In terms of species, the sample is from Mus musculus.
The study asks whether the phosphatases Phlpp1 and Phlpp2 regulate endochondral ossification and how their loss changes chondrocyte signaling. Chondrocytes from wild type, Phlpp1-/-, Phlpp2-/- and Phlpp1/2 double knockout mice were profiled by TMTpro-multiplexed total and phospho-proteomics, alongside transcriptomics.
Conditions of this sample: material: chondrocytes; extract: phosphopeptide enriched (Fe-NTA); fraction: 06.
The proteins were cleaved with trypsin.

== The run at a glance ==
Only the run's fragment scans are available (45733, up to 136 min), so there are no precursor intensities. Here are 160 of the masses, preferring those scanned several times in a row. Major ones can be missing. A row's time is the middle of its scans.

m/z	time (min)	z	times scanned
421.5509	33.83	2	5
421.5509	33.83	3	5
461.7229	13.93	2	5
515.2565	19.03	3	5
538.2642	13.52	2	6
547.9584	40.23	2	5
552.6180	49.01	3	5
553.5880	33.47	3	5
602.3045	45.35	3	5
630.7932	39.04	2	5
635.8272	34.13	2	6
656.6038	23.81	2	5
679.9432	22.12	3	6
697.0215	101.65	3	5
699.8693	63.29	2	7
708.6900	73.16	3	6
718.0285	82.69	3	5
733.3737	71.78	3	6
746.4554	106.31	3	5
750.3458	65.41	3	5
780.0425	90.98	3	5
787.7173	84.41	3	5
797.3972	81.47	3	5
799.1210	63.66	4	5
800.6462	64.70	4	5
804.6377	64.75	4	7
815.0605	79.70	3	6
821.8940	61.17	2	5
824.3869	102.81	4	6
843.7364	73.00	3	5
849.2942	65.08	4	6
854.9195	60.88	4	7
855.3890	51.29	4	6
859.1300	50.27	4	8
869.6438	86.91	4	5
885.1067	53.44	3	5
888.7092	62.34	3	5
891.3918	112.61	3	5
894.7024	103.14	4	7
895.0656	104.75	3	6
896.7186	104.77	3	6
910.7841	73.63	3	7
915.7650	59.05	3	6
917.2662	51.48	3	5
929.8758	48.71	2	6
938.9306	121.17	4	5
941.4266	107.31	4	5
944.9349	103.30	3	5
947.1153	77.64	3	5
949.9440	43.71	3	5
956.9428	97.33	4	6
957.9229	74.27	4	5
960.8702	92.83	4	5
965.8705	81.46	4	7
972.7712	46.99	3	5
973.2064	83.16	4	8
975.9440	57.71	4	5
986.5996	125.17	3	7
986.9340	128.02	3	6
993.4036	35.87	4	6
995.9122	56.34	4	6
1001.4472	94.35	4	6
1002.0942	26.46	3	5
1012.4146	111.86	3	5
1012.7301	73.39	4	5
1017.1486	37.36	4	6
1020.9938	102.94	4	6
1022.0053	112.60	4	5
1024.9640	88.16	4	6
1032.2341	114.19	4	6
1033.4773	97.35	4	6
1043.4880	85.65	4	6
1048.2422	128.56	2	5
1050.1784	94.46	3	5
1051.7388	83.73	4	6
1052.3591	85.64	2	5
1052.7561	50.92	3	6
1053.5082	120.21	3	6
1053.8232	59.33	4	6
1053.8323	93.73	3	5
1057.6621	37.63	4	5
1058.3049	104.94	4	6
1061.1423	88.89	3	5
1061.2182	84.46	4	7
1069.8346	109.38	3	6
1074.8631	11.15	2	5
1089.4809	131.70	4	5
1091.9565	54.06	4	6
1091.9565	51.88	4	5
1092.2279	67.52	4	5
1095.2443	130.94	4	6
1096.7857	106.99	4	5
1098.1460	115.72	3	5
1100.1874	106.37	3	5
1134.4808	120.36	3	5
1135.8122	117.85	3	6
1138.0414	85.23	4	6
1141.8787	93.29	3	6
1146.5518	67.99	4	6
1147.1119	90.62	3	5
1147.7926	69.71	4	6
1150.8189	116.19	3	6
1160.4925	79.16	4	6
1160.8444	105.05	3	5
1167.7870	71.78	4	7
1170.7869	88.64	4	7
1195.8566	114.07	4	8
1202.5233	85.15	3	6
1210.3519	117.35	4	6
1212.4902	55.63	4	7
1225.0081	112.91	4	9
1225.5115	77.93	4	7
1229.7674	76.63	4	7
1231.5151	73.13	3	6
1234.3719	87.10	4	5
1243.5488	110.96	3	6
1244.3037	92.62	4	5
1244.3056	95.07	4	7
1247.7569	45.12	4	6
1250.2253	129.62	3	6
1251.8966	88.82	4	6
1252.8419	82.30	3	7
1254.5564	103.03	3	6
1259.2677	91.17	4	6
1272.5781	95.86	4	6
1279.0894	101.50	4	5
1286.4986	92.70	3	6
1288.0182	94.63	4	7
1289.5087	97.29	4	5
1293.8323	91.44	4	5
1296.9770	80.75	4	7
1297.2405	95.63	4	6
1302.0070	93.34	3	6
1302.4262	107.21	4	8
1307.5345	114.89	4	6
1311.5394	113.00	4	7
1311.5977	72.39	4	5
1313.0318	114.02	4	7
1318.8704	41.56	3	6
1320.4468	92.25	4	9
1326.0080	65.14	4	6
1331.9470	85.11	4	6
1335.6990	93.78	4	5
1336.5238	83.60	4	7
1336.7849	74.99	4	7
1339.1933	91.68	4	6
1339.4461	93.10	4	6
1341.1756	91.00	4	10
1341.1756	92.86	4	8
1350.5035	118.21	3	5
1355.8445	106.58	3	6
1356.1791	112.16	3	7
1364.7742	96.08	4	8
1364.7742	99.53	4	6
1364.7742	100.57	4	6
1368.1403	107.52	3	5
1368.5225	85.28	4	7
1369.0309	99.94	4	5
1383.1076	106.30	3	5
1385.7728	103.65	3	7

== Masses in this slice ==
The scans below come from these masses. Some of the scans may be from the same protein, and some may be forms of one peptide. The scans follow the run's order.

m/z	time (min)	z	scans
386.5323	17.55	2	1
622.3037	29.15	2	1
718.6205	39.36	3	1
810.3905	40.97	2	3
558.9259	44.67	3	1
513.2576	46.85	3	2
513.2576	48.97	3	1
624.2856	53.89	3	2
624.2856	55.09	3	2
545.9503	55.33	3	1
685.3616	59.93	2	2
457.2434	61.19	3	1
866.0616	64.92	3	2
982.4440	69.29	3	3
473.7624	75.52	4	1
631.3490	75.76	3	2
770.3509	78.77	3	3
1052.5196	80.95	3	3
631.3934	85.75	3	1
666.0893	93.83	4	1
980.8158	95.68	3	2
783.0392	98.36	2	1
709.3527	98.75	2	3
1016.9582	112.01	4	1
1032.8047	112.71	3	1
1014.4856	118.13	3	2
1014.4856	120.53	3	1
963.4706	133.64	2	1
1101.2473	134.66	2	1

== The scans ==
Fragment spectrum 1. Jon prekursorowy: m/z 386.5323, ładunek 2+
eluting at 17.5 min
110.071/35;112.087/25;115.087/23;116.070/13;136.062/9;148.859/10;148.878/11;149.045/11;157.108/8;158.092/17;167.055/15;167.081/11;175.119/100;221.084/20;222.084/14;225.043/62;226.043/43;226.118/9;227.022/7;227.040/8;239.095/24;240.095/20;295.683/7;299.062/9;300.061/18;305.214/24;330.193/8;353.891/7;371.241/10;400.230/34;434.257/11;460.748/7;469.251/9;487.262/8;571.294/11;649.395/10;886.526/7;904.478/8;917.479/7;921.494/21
Peaks accounted for: nothing assigned
Proposed sequence: unassigned

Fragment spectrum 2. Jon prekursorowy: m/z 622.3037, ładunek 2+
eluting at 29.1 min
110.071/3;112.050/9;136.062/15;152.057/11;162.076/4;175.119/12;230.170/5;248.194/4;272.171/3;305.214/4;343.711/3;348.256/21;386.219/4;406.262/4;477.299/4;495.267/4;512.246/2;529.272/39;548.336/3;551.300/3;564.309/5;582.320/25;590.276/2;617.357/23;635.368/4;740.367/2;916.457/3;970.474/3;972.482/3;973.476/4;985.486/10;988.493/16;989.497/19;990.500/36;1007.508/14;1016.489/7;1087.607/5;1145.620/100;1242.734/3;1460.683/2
Peaks accounted for:
ion	m/z
y1 +R	175.119
y5	529.272
b1 +(+304.21)-T	406.262
b2 +A	477.299
b3 +A	548.336
y5-NH3	512.246
y8-H3PO4	740.367
b4-H3PO4	617.357
whole tag	305.214
Proposed sequence: (+304.21)-TAAS(+79.97)PGAER - 99%

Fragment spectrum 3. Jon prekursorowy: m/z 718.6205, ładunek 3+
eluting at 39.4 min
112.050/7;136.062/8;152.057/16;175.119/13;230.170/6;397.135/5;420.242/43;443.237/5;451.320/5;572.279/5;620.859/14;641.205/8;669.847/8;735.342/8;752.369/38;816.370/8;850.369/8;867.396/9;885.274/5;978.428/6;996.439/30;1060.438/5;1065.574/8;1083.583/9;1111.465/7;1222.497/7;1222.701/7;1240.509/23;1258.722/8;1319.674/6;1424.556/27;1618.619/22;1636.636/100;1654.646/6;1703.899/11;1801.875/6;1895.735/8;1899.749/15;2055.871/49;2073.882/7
Peaks accounted for:
ion	m/z
y1 +R	175.119
y5	752.369
y6 +D	867.396
y7 +E	996.439
y8 +D	1111.465
y9 +E	1240.509
b1 +(+304.21)-D	420.242
y3-NH3	443.237
y4-NH3	572.279
y5-NH3	735.342
y6-NH3	850.369
y7-H2O	978.428
y9-H2O	1222.497
y11-H3PO4	1424.556
y13-H3PO4	1636.636
b5-H3PO4	816.370
b7-H3PO4	1060.438
Proposed sequence: (+304.21)-DPDS(+79.97)DEDEDYERER - 99%

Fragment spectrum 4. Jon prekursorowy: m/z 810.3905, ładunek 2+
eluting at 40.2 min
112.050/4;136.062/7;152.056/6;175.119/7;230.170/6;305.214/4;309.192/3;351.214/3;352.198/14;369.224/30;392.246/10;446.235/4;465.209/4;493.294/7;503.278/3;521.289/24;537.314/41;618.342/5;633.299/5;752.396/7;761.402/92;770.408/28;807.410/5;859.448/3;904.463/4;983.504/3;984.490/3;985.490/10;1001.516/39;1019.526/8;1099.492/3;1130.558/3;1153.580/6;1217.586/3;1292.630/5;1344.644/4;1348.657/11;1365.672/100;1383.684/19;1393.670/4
Peaks accounted for:
ion	m/z
y1 +R	175.119
y3 +PP	369.224
y5 +PA	537.314
y11	1099.492
b1 +(+304.21)-S	392.246
b2 +E	521.289
b3 +P	618.342
b6 +PGS	859.448
y3-H2O	351.214
y3-NH3	352.198
y9-H3PO4	807.410
y10-H3PO4	904.463
y11-H3PO4	1001.516
y12-H3PO4	1130.558
b2-H2O	503.278
b8-H3PO4	985.490
b10-H3PO4	1153.580
a2	493.294
parent-H3PO4++	761.402
whole tag	305.214
Proposed sequence: (+304.21)-SEPPGSGS(+79.97)PAPPR - 98%

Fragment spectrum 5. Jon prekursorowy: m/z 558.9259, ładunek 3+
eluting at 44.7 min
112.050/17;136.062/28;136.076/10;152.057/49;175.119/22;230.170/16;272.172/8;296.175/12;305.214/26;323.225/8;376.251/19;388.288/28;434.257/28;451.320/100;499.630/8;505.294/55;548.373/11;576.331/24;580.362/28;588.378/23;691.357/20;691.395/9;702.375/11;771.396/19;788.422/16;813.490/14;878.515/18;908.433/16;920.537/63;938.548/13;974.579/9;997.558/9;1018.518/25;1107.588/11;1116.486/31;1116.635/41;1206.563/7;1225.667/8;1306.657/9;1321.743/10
Peaks accounted for:
ion	m/z
y1 +K(+304.21)	451.320
y2 +E	580.362
b1 +(+304.21)-A	376.251
b2 +E	505.294
y3-NH3	691.395
b4-H3PO4	702.375
whole tag	305.214
Proposed sequence: (+304.21)-AES(+79.97)QS(+79.97)QEK(+304.21) - 99%

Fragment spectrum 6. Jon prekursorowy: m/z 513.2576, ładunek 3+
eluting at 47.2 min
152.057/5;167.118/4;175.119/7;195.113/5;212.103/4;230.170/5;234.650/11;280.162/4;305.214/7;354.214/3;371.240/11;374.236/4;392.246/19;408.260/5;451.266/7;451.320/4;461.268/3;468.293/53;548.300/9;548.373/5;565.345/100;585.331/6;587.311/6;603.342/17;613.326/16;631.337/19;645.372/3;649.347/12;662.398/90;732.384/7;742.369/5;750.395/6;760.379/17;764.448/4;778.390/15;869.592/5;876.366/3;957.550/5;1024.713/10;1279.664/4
Peaks accounted for:
ion	m/z
y1 +R	175.119
y3 +PV	371.240
y4 +P	468.293
y4++	234.650
y5 +P	565.345
y6 +P	662.398
b1 +(+304.21)-S	392.246
b5	876.366
y3-NH3	354.214
y4-NH3	451.266
y6-NH3	645.372
b2-H2O	461.268
b3-H3PO4	548.300
b4-H3PO4	649.347
b5-H3PO4	778.390
internal-PP-CO	167.118
internal-PP	195.113
whole tag	305.214
Proposed sequence: (+304.21)-SSS(+79.97)TEPPPPVR - 50%; (+304.21)-SS(+79.97)STEPPPPVR - 40%; (+304.21)-SSST(+79.97)EPPPPVR - 10%
The doubt is over which residue is modified.

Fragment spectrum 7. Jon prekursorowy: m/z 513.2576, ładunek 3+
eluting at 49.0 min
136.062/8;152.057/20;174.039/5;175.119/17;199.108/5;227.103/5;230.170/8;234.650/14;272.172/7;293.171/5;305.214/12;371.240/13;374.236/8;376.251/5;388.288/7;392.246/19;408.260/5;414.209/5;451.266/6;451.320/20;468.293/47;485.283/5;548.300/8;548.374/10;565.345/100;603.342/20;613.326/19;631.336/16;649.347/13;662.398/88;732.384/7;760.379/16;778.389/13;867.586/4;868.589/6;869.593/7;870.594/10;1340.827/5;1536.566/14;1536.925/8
Peaks accounted for:
ion	m/z
y1 +R	175.119
y3 +PV	371.240
y4 +P	468.293
y4++	234.650
y5 +P	565.345
y6 +P	662.398
b1 +(+304.21)-S	392.246
y4-NH3	451.266
b3-H3PO4	548.300
b4-H3PO4	649.347
b5-H3PO4	778.389
internal-EP-CO	199.108
internal-EP	227.103
whole tag	305.214
Proposed sequence: (+304.21)-SSS(+79.97)TEPPPPVR - 45%; (+304.21)-SS(+79.97)STEPPPPVR - 40%; (+304.21)-SSST(+79.97)EPPPPVR - 10%
The doubt is over which residue is modified.

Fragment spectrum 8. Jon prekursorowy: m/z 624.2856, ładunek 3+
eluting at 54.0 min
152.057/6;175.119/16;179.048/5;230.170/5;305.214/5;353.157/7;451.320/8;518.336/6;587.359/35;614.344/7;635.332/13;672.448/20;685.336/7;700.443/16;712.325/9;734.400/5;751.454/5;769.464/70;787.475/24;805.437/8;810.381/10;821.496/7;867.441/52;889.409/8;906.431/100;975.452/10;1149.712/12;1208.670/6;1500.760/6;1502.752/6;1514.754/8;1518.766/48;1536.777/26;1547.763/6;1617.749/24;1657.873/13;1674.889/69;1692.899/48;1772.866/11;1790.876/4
Peaks accounted for:
ion	m/z
y1 +R	175.119
y6	712.325
y8 +PP	906.431
b2 +(+304.21)-RG	518.336
b3 +S(+79.97)	685.336
y8-NH3	889.409
y9-H3PO4	975.452
b3-H3PO4	587.359
b4-H3PO4	700.443
b5-H3PO4	867.441
whole tag	305.214
Proposed sequence: (+304.21)-RGS(+79.97)LS(+79.97)PPSSAYER - 99%

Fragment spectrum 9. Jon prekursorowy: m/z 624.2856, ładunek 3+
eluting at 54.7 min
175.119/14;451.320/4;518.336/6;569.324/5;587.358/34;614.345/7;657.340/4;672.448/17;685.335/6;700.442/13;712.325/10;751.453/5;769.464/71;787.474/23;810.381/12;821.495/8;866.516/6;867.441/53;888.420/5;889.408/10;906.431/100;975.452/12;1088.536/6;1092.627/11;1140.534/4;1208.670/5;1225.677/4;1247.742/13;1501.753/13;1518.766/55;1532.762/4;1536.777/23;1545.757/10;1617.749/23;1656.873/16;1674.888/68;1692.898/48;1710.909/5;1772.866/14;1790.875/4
Same precursor as scan 8. Shared peaks include scan 8's b2, b3, y1, y6 and y8.
Peaks accounted for:
ion	m/z
y1 +R	175.119
y6	712.325
y8 +PP	906.431
b2 +(+304.21)-RG	518.336
b3 +S(+79.97)	685.335
y8-H2O	888.420
y8-NH3	889.408
y9-H3PO4	975.452
y10-H3PO4	1088.536
b3-H3PO4	587.358
b4-H3PO4	700.442
b5-H3PO4	867.441
a3	657.340
Proposed sequence: (+304.21)-RGS(+79.97)LS(+79.97)PPSSAYER - 99%

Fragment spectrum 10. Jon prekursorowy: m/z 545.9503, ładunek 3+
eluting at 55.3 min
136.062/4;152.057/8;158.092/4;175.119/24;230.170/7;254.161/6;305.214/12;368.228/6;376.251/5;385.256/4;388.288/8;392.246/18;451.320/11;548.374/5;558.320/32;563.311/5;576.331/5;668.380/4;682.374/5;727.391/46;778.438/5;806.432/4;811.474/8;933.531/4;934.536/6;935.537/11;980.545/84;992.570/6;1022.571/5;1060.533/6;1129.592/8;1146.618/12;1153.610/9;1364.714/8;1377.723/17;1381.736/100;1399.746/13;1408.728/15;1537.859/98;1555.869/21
Peaks accounted for:
ion	m/z
y1 +R	175.119
y3 +PI	385.256
y6 +PNM	727.391
y8 +PR	980.545
b1 +(+304.21)-S	392.246
y1-NH3	158.092
y3-NH3	368.228
y10-H3PO4	1146.618
b3-H3PO4	558.320
b5-H3PO4	811.474
b7-H3PO4	1022.571
b8-H3PO4	1153.610
b10-H3PO4++	682.374
whole tag	305.214
Proposed sequence: (+304.21)-SPS(+79.97)PRPNMPIR - 99%

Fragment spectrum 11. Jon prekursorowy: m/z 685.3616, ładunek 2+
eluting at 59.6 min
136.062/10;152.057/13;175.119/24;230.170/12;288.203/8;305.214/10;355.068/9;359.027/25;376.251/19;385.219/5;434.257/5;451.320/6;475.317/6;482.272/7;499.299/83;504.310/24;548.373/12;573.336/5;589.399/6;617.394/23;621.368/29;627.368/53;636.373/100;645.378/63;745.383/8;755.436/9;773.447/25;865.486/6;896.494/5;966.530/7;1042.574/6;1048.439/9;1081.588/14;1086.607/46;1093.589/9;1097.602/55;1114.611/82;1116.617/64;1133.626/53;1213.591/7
Peaks accounted for:
ion	m/z
y1 +R	175.119
y2 +L	288.203
y4 +PN	499.299
b1 +(+304.21)-A	376.251
b2 +Q	504.310
b3 +I	617.394
y3-NH3	385.219
y4-NH3	482.272
y8-H3PO4	896.494
b5-H3PO4	773.447
a3	589.399
parent-H3PO4++	636.373
whole tag	305.214
Proposed sequence: (+304.21)-AQISS(+79.97)PNLR - 85%; (+304.21)-AQIS(+79.97)SPNLR - 10%
The doubt is over which residue is modified.

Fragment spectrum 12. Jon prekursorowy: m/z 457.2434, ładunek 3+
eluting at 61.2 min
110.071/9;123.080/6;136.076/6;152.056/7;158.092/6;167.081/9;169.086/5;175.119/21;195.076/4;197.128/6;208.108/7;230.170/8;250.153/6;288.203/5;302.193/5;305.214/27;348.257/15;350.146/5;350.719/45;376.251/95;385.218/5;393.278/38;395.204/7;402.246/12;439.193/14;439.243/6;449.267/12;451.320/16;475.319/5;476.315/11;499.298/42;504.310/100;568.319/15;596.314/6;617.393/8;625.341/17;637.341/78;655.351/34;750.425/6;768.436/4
The same neutral mass as scan 11, at another charge, but 2 min later. The peaks in common include scan 11's b1, b2, b3, y1, y2 and y4.
Peaks accounted for:
ion	m/z
y1 +R	175.119
y2 +L	288.203
y3 +N	402.246
y4 +P	499.298
y4++	250.153
b1 +(+304.21)-A	376.251
b2 +Q	504.310
b3 +I	617.393
y1-NH3	158.092
y3-NH3	385.218
y5-H3PO4	568.319
y6-H3PO4	655.351
y7-H3PO4	768.436
a1	348.257
a2	476.315
whole tag	305.214
Proposed sequence: (+304.21)-AQISS(+79.97)PNLR - 95%

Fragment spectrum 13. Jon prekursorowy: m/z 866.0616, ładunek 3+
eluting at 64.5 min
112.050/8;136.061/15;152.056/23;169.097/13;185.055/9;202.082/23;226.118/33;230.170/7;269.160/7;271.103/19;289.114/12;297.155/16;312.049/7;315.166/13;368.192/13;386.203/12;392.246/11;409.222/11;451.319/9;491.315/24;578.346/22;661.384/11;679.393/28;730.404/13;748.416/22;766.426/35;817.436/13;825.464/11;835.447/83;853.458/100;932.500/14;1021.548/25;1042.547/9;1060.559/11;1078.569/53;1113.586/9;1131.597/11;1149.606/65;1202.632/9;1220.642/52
Peaks accounted for:
ion	m/z
b1 +(+304.21)-S	392.246
b2 +V	491.315
b3 +S	578.346
b4 +T	679.393
b5 +S	766.426
b6 +S	853.458
b8 +PA	1021.548
b9 +G	1078.569
b10 +A	1149.606
b11 +A	1220.642
y2-H3PO4	202.082
y3-H3PO4	289.114
b4-H2O	661.384
b5-H2O	748.416
b6-H2O	835.447
b7-H2O	932.500
b9-H2O	1060.559
b10-H2O	1131.597
b11-H2O	1202.632
a6	825.464
internal-PA	169.097
internal-PAG	226.118
internal-PAGA	297.155
internal-PAGAA	368.192
Proposed sequence: (+304.21)-SVSTSSPAGAAIASTSGASNNSSS(+79.97)N - 75%; (+304.21)-SVSTSSPAGAAIASTSGASNNSS(+79.97)SN - 10%
The doubt is over which residue is modified.

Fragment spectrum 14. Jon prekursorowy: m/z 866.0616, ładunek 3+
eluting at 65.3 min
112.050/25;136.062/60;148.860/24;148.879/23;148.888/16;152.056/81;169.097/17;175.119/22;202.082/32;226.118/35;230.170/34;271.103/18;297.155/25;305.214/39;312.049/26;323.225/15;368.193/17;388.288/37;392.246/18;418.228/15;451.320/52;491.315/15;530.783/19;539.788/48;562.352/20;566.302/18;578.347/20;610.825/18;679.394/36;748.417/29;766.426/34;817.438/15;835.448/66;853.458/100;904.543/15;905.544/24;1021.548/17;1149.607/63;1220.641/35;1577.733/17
Peaks accounted for:
ion	m/z
b1 +(+304.21)-S	392.246
b2 +V	491.315
b3 +S	578.347
b4 +T	679.394
b5 +S	766.426
b6 +S	853.458
b8 +PA	1021.548
b10 +GA	1149.607
b11 +A	1220.641
y2-H3PO4	202.082
b5-H2O	748.417
b6-H2O	835.448
internal-PAG	226.118
internal-PAGA	297.155
internal-PAGAA	368.193
whole tag	305.214
Proposed sequence: (+304.21)-SVSTSSPAGAAIASTSGASNNSSS(+79.97)N - 55%; (+304.21)-SVSTSSPAGAAIASTSGASNNS(+79.97)SSN - 10%; (+304.21)-SVSTSSPAGAAIASTSGASNNSS(+79.97)SN - 10%
The doubt is over which residue is modified.

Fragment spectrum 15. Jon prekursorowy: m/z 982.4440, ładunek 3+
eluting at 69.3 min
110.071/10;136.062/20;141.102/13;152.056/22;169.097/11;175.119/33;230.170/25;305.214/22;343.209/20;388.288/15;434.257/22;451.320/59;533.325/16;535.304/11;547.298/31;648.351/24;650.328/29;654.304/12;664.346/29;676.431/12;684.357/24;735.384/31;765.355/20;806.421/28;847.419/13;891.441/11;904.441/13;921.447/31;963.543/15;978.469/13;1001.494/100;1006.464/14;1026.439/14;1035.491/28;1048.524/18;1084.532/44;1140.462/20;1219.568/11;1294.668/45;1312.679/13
Peaks accounted for:
ion	m/z
y1 +R	175.119
y3 +PA	343.209
y5 +GF	547.298
y6 +H	684.357
y7 +Y	847.419
y8 +G	904.441
y9 +P	1001.494
b2 +(+304.21)-TE	535.304
b3 +E	664.346
b4 +A	735.384
b5 +A	806.421
b6 +D	921.447
b7 +G	978.469
b8 +G	1035.491
y10-H3PO4	1084.532
y12-H3PO4	1294.668
internal-PA-CO	141.102
internal-PA	169.097
H immonium	110.071
whole tag	305.214
Proposed sequence: (+304.21)-TEEAADGGM(+15.99)QNEPLT(+79.97)PGYHGFPAR - 98%

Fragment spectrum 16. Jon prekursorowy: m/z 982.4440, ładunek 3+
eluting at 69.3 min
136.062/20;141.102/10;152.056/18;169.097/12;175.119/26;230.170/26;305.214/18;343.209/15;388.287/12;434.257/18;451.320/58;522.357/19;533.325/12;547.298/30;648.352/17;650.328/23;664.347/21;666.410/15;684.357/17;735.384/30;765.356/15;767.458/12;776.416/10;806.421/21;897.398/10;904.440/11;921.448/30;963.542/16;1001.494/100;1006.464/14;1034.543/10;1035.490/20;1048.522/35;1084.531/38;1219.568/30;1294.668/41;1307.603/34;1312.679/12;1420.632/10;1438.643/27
Same precursor as scan 15 and at about the same time. Shared peaks include scan 15's b6, b8, y1, y3, y5, y6, y8 and y9.
Peaks accounted for:
ion	m/z
y1 +R	175.119
y3 +PA	343.209
y5 +GF	547.298
y6 +H	684.357
y8 +GY	904.440
y9 +P	1001.494
b3 +(+304.21)-TEE	664.347
b4 +A	735.384
b5 +A	806.421
b6 +D	921.448
b8 +GG	1035.490
y10-H3PO4	1084.531
y12-H3PO4	1294.668
internal-PA-CO	141.102
internal-PA	169.097
whole tag	305.214
Proposed sequence: (+304.21)-TEEAADGGM(+15.99)QNEPLT(+79.97)PGYHGFPAR - 98%

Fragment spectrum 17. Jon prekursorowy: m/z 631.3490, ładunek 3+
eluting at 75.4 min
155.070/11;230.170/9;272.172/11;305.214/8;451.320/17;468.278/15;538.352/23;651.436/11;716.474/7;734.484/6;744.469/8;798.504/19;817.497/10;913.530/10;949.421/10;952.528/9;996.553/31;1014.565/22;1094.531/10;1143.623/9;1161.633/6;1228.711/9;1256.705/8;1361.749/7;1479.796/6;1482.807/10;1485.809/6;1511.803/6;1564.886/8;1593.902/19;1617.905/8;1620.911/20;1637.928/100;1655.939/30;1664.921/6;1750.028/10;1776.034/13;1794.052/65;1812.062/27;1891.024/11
Peaks accounted for:
ion	m/z
y1 +K(+304.21)	451.320
y2 +S	538.352
y3 +L	651.436
y4 +F	798.504
y5 +D	913.530
b6	1094.531
b4-H3PO4	744.469
b6-H3PO4	996.553
b7-H3PO4	1143.623
b8-H3PO4	1256.705
whole tag	305.214
Proposed sequence: (+304.21)-RTS(+79.97)IHDFLSK(+304.21) - 55%; (+304.21)-RT(+79.97)SIHDFLSK(+304.21) - 45%
The doubt is over which residue is modified.

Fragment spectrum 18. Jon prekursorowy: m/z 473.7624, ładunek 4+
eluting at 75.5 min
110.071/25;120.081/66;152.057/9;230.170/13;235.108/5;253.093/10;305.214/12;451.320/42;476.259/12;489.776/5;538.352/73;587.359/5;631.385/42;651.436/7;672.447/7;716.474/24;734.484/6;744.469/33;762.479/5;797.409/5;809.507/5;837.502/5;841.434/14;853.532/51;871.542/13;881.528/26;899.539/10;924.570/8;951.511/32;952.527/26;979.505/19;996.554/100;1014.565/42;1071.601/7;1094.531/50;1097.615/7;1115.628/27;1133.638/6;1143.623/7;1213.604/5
Peaks accounted for:
ion	m/z
y1 +K(+304.21)	451.320
y2 +S	538.352
y3 +L	651.436
b5	979.505
b6 +D	1094.531
b3-H3PO4	631.385
b4-H3PO4	744.469
b5-H3PO4	881.528
b6-H3PO4	996.554
b7-H3PO4	1143.623
a5	951.511
internal-HD	253.093
H immonium	110.071
F immonium	120.081
whole tag	305.214
Proposed sequence: (+304.21)-RTS(+79.97)IHDFLSK(+304.21) - 70%; (+304.21)-RT(+79.97)SIHDFLSK(+304.21) - 25%
The doubt is over which residue is modified.

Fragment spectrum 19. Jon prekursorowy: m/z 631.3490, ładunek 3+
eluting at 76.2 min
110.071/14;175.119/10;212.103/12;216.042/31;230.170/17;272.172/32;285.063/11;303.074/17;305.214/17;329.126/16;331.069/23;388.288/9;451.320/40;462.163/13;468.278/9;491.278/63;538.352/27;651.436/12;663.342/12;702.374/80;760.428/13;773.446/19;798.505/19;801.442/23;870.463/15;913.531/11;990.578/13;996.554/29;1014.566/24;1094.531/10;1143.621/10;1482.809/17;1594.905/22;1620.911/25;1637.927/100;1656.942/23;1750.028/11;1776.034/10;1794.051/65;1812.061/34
Peaks accounted for:
ion	m/z
y1 +K(+304.21)	451.320
y2 +S	538.352
y3 +L	651.436
y4 +F	798.505
y5 +D	913.531
b6	1094.531
b6-H3PO4	996.554
b7-H3PO4	1143.621
H immonium	110.071
whole tag	305.214
Proposed sequence: (+304.21)-RTS(+79.97)IHDFLSK(+304.21) - 60%; (+304.21)-RT(+79.97)SIHDFLSK(+304.21) - 40%
The doubt is over which residue is modified.

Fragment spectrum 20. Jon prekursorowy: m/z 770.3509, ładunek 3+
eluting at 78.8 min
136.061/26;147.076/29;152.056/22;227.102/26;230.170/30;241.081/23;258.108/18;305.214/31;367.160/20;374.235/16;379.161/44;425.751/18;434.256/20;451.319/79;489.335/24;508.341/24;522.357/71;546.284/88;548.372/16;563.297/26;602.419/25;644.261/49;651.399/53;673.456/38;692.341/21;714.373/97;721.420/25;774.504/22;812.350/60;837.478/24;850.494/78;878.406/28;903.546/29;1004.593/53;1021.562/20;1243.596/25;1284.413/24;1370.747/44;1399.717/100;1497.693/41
Peaks accounted for:
ion	m/z
y1 +K(+304.21)	451.319
y2 +A	522.357
y3 +E	651.399
y4 +W	837.478
y6 +PS	1021.562
y10	1497.693
b3 +(+304.21)-S(+79.97)GD	644.261
b5 +PA	812.350
y10-H3PO4	1399.717
b3-H3PO4	546.284
b5-H3PO4	714.373
whole tag	305.214
Proposed sequence: (+304.21)-S(+79.97)GDPAPPDS(+79.97)PSWEAK(+304.21) - 98%

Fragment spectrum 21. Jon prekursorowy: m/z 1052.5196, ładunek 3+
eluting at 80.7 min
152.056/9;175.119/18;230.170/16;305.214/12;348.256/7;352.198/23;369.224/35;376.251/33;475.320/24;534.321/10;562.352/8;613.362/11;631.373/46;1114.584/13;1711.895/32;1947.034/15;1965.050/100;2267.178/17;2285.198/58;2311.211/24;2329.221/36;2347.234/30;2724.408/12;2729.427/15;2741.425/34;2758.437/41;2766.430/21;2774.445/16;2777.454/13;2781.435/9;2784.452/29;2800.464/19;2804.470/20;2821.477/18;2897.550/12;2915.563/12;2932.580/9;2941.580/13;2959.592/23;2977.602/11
Peaks accounted for:
ion	m/z
y1 +R	175.119
y3 +PP	369.224
y11	1114.584
y18	1711.895
y20 +PR	1965.050
b1 +(+304.21)-A	376.251
b2 +V	475.320
b3 +S	562.352
y3-NH3	352.198
y20-H2O	1947.034
y24-H3PO4	2329.221
b4-H3PO4	631.373
a1	348.256
whole tag	305.214
Proposed sequence: (+304.21)-AVSS(+79.97)PPTS(+79.97)PRPGSAATISSSASNIVPPR - 85%

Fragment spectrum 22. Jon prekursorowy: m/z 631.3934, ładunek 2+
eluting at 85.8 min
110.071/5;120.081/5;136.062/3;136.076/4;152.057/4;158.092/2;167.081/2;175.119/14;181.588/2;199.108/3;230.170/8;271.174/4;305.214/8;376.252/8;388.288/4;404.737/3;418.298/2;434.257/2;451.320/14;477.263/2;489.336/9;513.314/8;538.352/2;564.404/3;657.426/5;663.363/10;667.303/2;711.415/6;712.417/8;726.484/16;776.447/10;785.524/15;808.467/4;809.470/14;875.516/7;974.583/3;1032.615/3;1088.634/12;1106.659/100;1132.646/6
Peaks accounted for:
ion	m/z
y1 +R	175.119
y7	785.524
b2 +(+304.21)-GD	477.263
b4 +SV	663.363
b5 +I	776.447
b6 +V	875.516
b7 +V	974.583
y1-NH3	158.092
y2-NH3	271.174
whole tag	305.214
Proposed sequence: (+304.21)-GDSVIVVLR - 99%

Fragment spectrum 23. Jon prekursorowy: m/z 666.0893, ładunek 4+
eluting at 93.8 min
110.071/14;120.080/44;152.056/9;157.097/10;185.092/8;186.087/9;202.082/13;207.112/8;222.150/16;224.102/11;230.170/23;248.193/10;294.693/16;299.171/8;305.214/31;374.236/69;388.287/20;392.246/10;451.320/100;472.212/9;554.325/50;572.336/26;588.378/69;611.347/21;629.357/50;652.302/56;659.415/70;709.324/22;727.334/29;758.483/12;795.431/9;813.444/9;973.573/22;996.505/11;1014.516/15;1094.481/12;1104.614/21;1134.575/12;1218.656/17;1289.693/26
Peaks accounted for:
ion	m/z
y1 +K(+304.21)	451.320
y2 +H	588.378
y2++	294.693
y3 +A	659.415
y4 +V	758.483
y7 +GGT	973.573
y8 +M	1104.614
y9 +N	1218.656
y10 +A	1289.693
b1 +(+304.21)-S(+79.97)	472.212
b4 +PTG	727.334
b3-H3PO4	572.336
b3-H2O	652.302
b4-H3PO4	629.357
b4-H2O	709.324
b6-H3PO4	813.444
b8-H3PO4	1014.516
b8-H2O	1094.481
internal-PS-CO	157.097
internal-PS	185.092
internal-AN	186.087
internal-SN	202.082
internal-LAN	299.171
H immonium	110.071
F immonium	120.080
whole tag	305.214
Proposed sequence: (+304.21)-S(+79.97)PTGPSNSFLANMGGTVAHK(+304.21) - 99%

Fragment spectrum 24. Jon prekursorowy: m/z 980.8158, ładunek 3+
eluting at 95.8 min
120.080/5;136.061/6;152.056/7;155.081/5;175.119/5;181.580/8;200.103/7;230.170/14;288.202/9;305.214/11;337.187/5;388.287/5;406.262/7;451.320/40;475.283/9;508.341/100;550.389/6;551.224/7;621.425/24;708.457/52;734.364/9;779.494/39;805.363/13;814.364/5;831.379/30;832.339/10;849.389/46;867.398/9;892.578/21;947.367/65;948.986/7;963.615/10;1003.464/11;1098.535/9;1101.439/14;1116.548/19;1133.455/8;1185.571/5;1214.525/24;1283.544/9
Peaks accounted for:
ion	m/z
y1 +K(+304.21)	451.320
y2 +G	508.341
y3 +L	621.425
y4 +S	708.457
y5 +A	779.494
y6 +L	892.578
y7 +A	963.615
b1 +(+304.21)-T	406.262
b5	832.339
b6 +D	947.367
b8 +PG	1101.439
b9 +L	1214.525
b2-H3PO4	475.283
b5-H3PO4	734.364
b6-H3PO4	849.389
b8-H3PO4	1003.464
b9-H3PO4	1116.548
b10-H2O	1283.544
internal-PG	155.081
internal-AQ	200.103
whole tag	305.214
Proposed sequence: (+304.21)-TS(+79.97)GSDDPGLSSSTDSAQALASLGK(+304.21) - 60%; (+304.21)-TSGS(+79.97)DDPGLSSSTDSAQALASLGK(+304.21) - 35%
The doubt is over which residue is modified.

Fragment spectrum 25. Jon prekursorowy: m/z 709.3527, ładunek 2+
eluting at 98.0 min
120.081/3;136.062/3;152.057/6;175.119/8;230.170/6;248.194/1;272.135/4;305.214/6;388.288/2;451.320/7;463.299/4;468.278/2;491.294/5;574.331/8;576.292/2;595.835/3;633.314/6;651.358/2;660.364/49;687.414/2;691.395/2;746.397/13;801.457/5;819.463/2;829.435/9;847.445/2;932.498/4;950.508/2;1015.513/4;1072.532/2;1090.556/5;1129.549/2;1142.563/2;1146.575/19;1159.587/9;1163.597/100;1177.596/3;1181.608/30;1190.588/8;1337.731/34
Peaks accounted for:
ion	m/z
y1 +R	175.119
y5	576.292
y6 +G	633.314
y7 +L	746.397
b1 +(+304.21)-W	491.294
b7	1129.549
y2-NH3	272.135
y8-H3PO4	829.435
b2-H3PO4	574.331
b3-H3PO4	687.414
b5-H3PO4	801.457
b6-H3PO4	932.498
a1	463.299
parent-H3PO4++	660.364
whole tag	305.214
Proposed sequence: (+304.21)-WT(+79.97)LGGMVNR - 99%

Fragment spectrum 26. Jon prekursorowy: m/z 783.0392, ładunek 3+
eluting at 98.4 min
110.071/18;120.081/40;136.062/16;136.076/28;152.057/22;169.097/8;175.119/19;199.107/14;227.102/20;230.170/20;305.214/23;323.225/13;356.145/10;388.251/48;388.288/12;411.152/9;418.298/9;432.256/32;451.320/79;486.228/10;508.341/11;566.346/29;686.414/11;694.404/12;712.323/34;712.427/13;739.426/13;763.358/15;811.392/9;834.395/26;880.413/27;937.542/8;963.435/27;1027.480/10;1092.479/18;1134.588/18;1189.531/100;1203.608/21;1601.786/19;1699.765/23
Peaks accounted for:
ion	m/z
y1 +R	175.119
y4 +TGV	432.256
y7 +SED	763.358
y8 +A	834.395
y9 +E	963.435
y10 +E	1092.479
y11 +P	1189.531
b1 +(+304.21)-T(+79.97)	486.228
b3 +PE	712.323
b4 +V	811.392
b5-H2O	880.413
b6-H2O	1027.480
internal-PE-CO	199.107
internal-PE	227.102
internal-PEE	356.145
F immonium	120.081
whole tag	305.214
Proposed sequence: (+304.21)-T(+79.97)PEVSFLPEEASEDTGVR - 99%

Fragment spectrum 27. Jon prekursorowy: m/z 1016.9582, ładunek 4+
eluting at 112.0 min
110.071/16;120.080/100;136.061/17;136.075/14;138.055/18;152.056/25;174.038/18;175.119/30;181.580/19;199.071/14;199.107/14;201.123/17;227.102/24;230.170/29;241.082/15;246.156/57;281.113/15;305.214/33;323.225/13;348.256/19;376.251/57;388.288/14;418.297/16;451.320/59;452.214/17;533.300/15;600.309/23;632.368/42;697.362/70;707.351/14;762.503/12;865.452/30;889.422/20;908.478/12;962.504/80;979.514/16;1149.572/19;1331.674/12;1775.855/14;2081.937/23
Peaks accounted for:
ion	m/z
y1 +R	175.119
y2 +A	246.156
y6	600.309
y7 +P	697.362
y9 +PA	865.452
y10 +P	962.504
b1 +(+304.21)-A	376.251
b6	889.422
b8 +FL	1149.572
b10-H3PO4	1331.674
a1	348.256
internal-PE-CO	199.107
internal-PE	227.102
internal-PPAAD	452.214
H immonium	110.071
F immonium	120.080
whole tag	305.214
Proposed sequence: (+304.21)-APEGDDFLS(+79.97)LHADS(+79.97)DGEGALQVDLGEPPAPPAADAR - 90%

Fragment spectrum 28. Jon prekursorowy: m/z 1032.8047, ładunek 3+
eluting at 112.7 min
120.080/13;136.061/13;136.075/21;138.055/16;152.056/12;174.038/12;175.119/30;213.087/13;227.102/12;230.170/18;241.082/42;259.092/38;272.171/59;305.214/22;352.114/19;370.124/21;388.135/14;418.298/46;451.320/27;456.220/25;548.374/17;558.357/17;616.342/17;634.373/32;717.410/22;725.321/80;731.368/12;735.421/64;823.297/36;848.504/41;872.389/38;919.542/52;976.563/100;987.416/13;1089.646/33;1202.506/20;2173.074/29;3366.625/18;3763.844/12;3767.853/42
Peaks accounted for:
ion	m/z
y1 +R	175.119
y2 +P	272.171
y7	823.297
b1 +(+304.21)-I	418.298
b3 +SE	634.373
b4 +T	735.421
b5 +L	848.504
b6 +A	919.542
b7 +G	976.563
b8 +I	1089.646
y4-H3PO4	456.220
y7-H3PO4	725.321
y8-H3PO4	872.389
y9-H3PO4	987.416
y11-H3PO4	1202.506
b4-H2O	717.410
F immonium	120.080
Y immonium	136.075
whole tag	305.214
Proposed sequence: (+304.21)-ISETLAGIYDDNSLSQDFPGDDS(+79.97)PR - 99%

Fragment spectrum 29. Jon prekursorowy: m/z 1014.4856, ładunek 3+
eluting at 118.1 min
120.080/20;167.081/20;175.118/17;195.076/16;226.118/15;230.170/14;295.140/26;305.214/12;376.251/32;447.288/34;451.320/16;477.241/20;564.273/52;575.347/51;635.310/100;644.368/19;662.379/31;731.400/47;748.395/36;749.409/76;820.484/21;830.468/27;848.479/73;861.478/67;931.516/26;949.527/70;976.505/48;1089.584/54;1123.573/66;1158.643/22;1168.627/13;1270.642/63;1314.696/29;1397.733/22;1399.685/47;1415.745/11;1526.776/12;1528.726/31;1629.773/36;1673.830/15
Peaks accounted for:
ion	m/z
y1 +R	175.118
y4 +SQS	477.241
y5 +S	564.273
y6 +A	635.310
y7 +I	748.395
y8 +L	861.478
y9 +D	976.505
y10 +F	1123.573
y11 +F	1270.642
y12 +E	1399.685
y13 +E	1528.726
y14 +T	1629.773
b1 +(+304.21)-A	376.251
b2 +A	447.288
b3 +Q	575.347
b4 +S	662.379
b5 +S	749.409
b6 +V	848.479
b7 +T	949.527
b4-H2O	644.368
b5-H2O	731.400
b6-H2O	830.468
b7-H2O	931.516
b9-H3PO4	1089.584
b11-H3PO4	1314.696
b12-H3PO4	1415.745
b14-H3PO4	1673.830
a6	820.484
internal-PQ	226.118
F immonium	120.080
whole tag	305.214
Proposed sequence: (+304.21)-AAQSSVTAS(+79.97)PQTEEFFDLIASSQSR - 99%

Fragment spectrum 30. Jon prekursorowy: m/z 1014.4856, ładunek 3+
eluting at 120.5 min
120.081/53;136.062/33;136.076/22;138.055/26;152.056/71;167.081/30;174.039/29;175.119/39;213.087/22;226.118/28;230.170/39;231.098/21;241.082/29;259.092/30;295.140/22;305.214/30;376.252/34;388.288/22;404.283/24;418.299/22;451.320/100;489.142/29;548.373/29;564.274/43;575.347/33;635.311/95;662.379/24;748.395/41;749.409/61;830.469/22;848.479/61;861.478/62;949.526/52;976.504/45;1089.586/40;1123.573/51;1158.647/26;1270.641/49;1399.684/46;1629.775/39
The same precursor as scan 29, but 2 min later. Recurring here: that scan's y6, y7, y8, y9, y10, y11, y12 and y14.
Peaks accounted for:
ion	m/z
y1 +R	175.119
y5	564.274
y6 +A	635.311
y7 +I	748.395
y8 +L	861.478
y9 +D	976.504
y10 +F	1123.573
y11 +F	1270.641
y12 +E	1399.684
y14 +TE	1629.775
b1 +(+304.21)-A	376.252
b3 +AQ	575.347
b4 +S	662.379
b5 +S	749.409
b6 +V	848.479
b7 +T	949.526
b6-H2O	830.469
b9-H3PO4	1089.586
internal-TE-H2O	213.087
internal-PQ	226.118
internal-TE	231.098
internal-EE-H2O	241.082
internal-EE	259.092
F immonium	120.081
whole tag	305.214
Proposed sequence: (+304.21)-AAQSSVTAS(+79.97)PQTEEFFDLIASSQSR - 98%

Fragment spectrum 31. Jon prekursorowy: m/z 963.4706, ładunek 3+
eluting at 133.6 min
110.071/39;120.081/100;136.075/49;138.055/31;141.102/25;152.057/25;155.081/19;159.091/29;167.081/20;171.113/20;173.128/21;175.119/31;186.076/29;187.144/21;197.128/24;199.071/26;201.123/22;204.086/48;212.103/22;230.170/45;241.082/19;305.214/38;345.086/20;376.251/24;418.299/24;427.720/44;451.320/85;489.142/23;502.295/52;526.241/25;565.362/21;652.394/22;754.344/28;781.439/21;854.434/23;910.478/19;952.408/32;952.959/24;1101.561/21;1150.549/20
Peaks accounted for:
ion	m/z
y1 +K(+304.21)	451.320
y2 +N	565.362
y3 +S	652.394
y4 +E	781.439
y5 +E	910.478
b1 +(+304.21)-A	376.251
b5	754.344
b3-H3PO4	502.295
b7-H3PO4	952.408
b9-H3PO4	1150.549
F immonium	120.081
whole tag	305.214
Proposed sequence: (+304.21)-AGS(+79.97)PGS(+79.97)EVVTLQQFLEESNK(+304.21) - 99%

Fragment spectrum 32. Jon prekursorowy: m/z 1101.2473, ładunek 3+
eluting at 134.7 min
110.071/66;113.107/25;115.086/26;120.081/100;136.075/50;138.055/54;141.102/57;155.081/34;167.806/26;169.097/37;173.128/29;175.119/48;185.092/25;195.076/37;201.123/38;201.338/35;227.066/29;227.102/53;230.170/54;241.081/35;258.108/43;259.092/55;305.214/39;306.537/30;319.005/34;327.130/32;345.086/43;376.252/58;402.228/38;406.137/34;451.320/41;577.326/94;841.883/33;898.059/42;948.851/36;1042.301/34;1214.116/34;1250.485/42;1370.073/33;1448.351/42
Peaks accounted for: nothing assigned
Proposed sequence: unknown

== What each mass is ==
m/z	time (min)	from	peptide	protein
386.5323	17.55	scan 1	unlabelled	-
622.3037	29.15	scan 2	(+304.21)-TAAS(+79.97)PGAER	Gpatch8
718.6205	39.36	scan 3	(+304.21)-DPDS(+79.97)DEDEDYERER	Rbm17
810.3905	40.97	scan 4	(+304.21)-SEPPGSGS(+79.97)PAPPR	Gpatch8
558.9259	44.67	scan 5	(+304.21)-AES(+79.97)QS(+79.97)QEK(+304.21)	Sh3pxd2a
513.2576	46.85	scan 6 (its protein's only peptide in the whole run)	(+304.21)-SSS(+79.97)TEPPPPVR (site uncertain)	Cpsf7 (rests on one peptide)
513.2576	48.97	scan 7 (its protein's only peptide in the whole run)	(+304.21)-SSS(+79.97)TEPPPPVR (site uncertain)	Cpsf7 (rests on one peptide)
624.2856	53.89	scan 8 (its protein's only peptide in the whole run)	(+304.21)-RGS(+79.97)LS(+79.97)PPSSAYER	Setd2 (rests on one peptide)
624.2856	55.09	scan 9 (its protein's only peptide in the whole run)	(+304.21)-RGS(+79.97)LS(+79.97)PPSSAYER	Setd2 (rests on one peptide)
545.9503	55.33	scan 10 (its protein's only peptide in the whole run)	(+304.21)-SPS(+79.97)PRPNMPIR	Ythdc2 (rests on one peptide)
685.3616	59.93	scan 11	(+304.21)-AQISS(+79.97)PNLR (site uncertain)	Sh3pxd2a
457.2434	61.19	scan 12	(+304.21)-AQISS(+79.97)PNLR	Sh3pxd2a
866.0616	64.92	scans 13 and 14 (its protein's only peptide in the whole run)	(+304.21)-SVSTSSPAGAAIASTSGASNNSSS(+79.97)N (site uncertain)	Tlk2 (rests on one peptide)
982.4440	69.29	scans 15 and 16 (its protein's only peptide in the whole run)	(+304.21)-TEEAADGGM(+15.99)QNEPLT(+79.97)PGYHGFPAR	Rbfox2 (rests on one peptide)
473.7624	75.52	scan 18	(+304.21)-RTS(+79.97)IHDFLSK(+304.21) (site uncertain)	Ccdc88a
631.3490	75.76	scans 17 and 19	(+304.21)-RTS(+79.97)IHDFLSK(+304.21) (site uncertain)	Ccdc88a
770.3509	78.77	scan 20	(+304.21)-S(+79.97)GDPAPPDS(+79.97)PSWEAK(+304.21)	Scaf1
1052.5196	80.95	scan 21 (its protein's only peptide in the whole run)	(+304.21)-AVSS(+79.97)PPTS(+79.97)PRPGSAATISSSASNIVPPR	Srp72 (rests on one peptide)
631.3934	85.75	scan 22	(+304.21)-GDSVIVVLR	Snrpd2
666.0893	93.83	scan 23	(+304.21)-S(+79.97)PTGPSNSFLANMGGTVAHK(+304.21)	Rbm17
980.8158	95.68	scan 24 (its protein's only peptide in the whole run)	(+304.21)-TS(+79.97)GSDDPGLSSSTDSAQALASLGK(+304.21) (site uncertain)	Ehbp1 (rests on one peptide)
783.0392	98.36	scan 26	(+304.21)-T(+79.97)PEVSFLPEEASEDTGVR	Scaf1
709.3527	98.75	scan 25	(+304.21)-WT(+79.97)LGGMVNR	Sh3pxd2a
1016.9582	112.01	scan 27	(+304.21)-APEGDDFLS(+79.97)LHADS(+79.97)DGEGALQVDLGEPPAPPAADAR	Scaf1
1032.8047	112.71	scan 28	(+304.21)-ISETLAGIYDDNSLSQDFPGDDS(+79.97)PR	Scaf1
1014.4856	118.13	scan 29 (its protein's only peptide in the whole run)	(+304.21)-AAQSSVTAS(+79.97)PQTEEFFDLIASSQSR	Gpsm1 (rests on one peptide)
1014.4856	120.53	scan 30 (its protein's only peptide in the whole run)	(+304.21)-AAQSSVTAS(+79.97)PQTEEFFDLIASSQSR	Gpsm1 (rests on one peptide)
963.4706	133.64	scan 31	(+304.21)-AGS(+79.97)PGS(+79.97)EVVTLQQFLEESNK(+304.21)	Ccdc88a
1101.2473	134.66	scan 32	unlabelled	-

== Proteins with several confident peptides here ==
- Scans 2 and 4: 2 peptides of G patch domain-containing protein 8 (Gpatch8, A2A6A1). These scans cover residues 448-456 and 728-740 of its 1505 residues.
- Scans 3 and 23: 2 peptides of Splicing factor 45 (Rbm17, Q8JZX4). These scans cover residues 152-165 and 222-241 of its 405 residues.
- Scans 5, 11, 12 and 25: 3 peptides of SH3 and PX domain-containing protein 2A (Sh3pxd2a, O89032). These scans cover residues 255-263, 416-424 and 762-769 of its 1124 residues.
- Scans 17, 18, 19 and 31: 2 peptides of Girdin (Ccdc88a, Q5SNZ0). These scans cover residues 1675-1694 and 1820-1829 of its 1873 residues.
- Scans 20, 26, 27 and 28: 4 peptides of Splicing factor, arginine/serine-rich 19 (Scaf1, Q5U4C3). These scans cover residues 290-314, 434-469, 510-524 and 948-965 of its 1256 residues.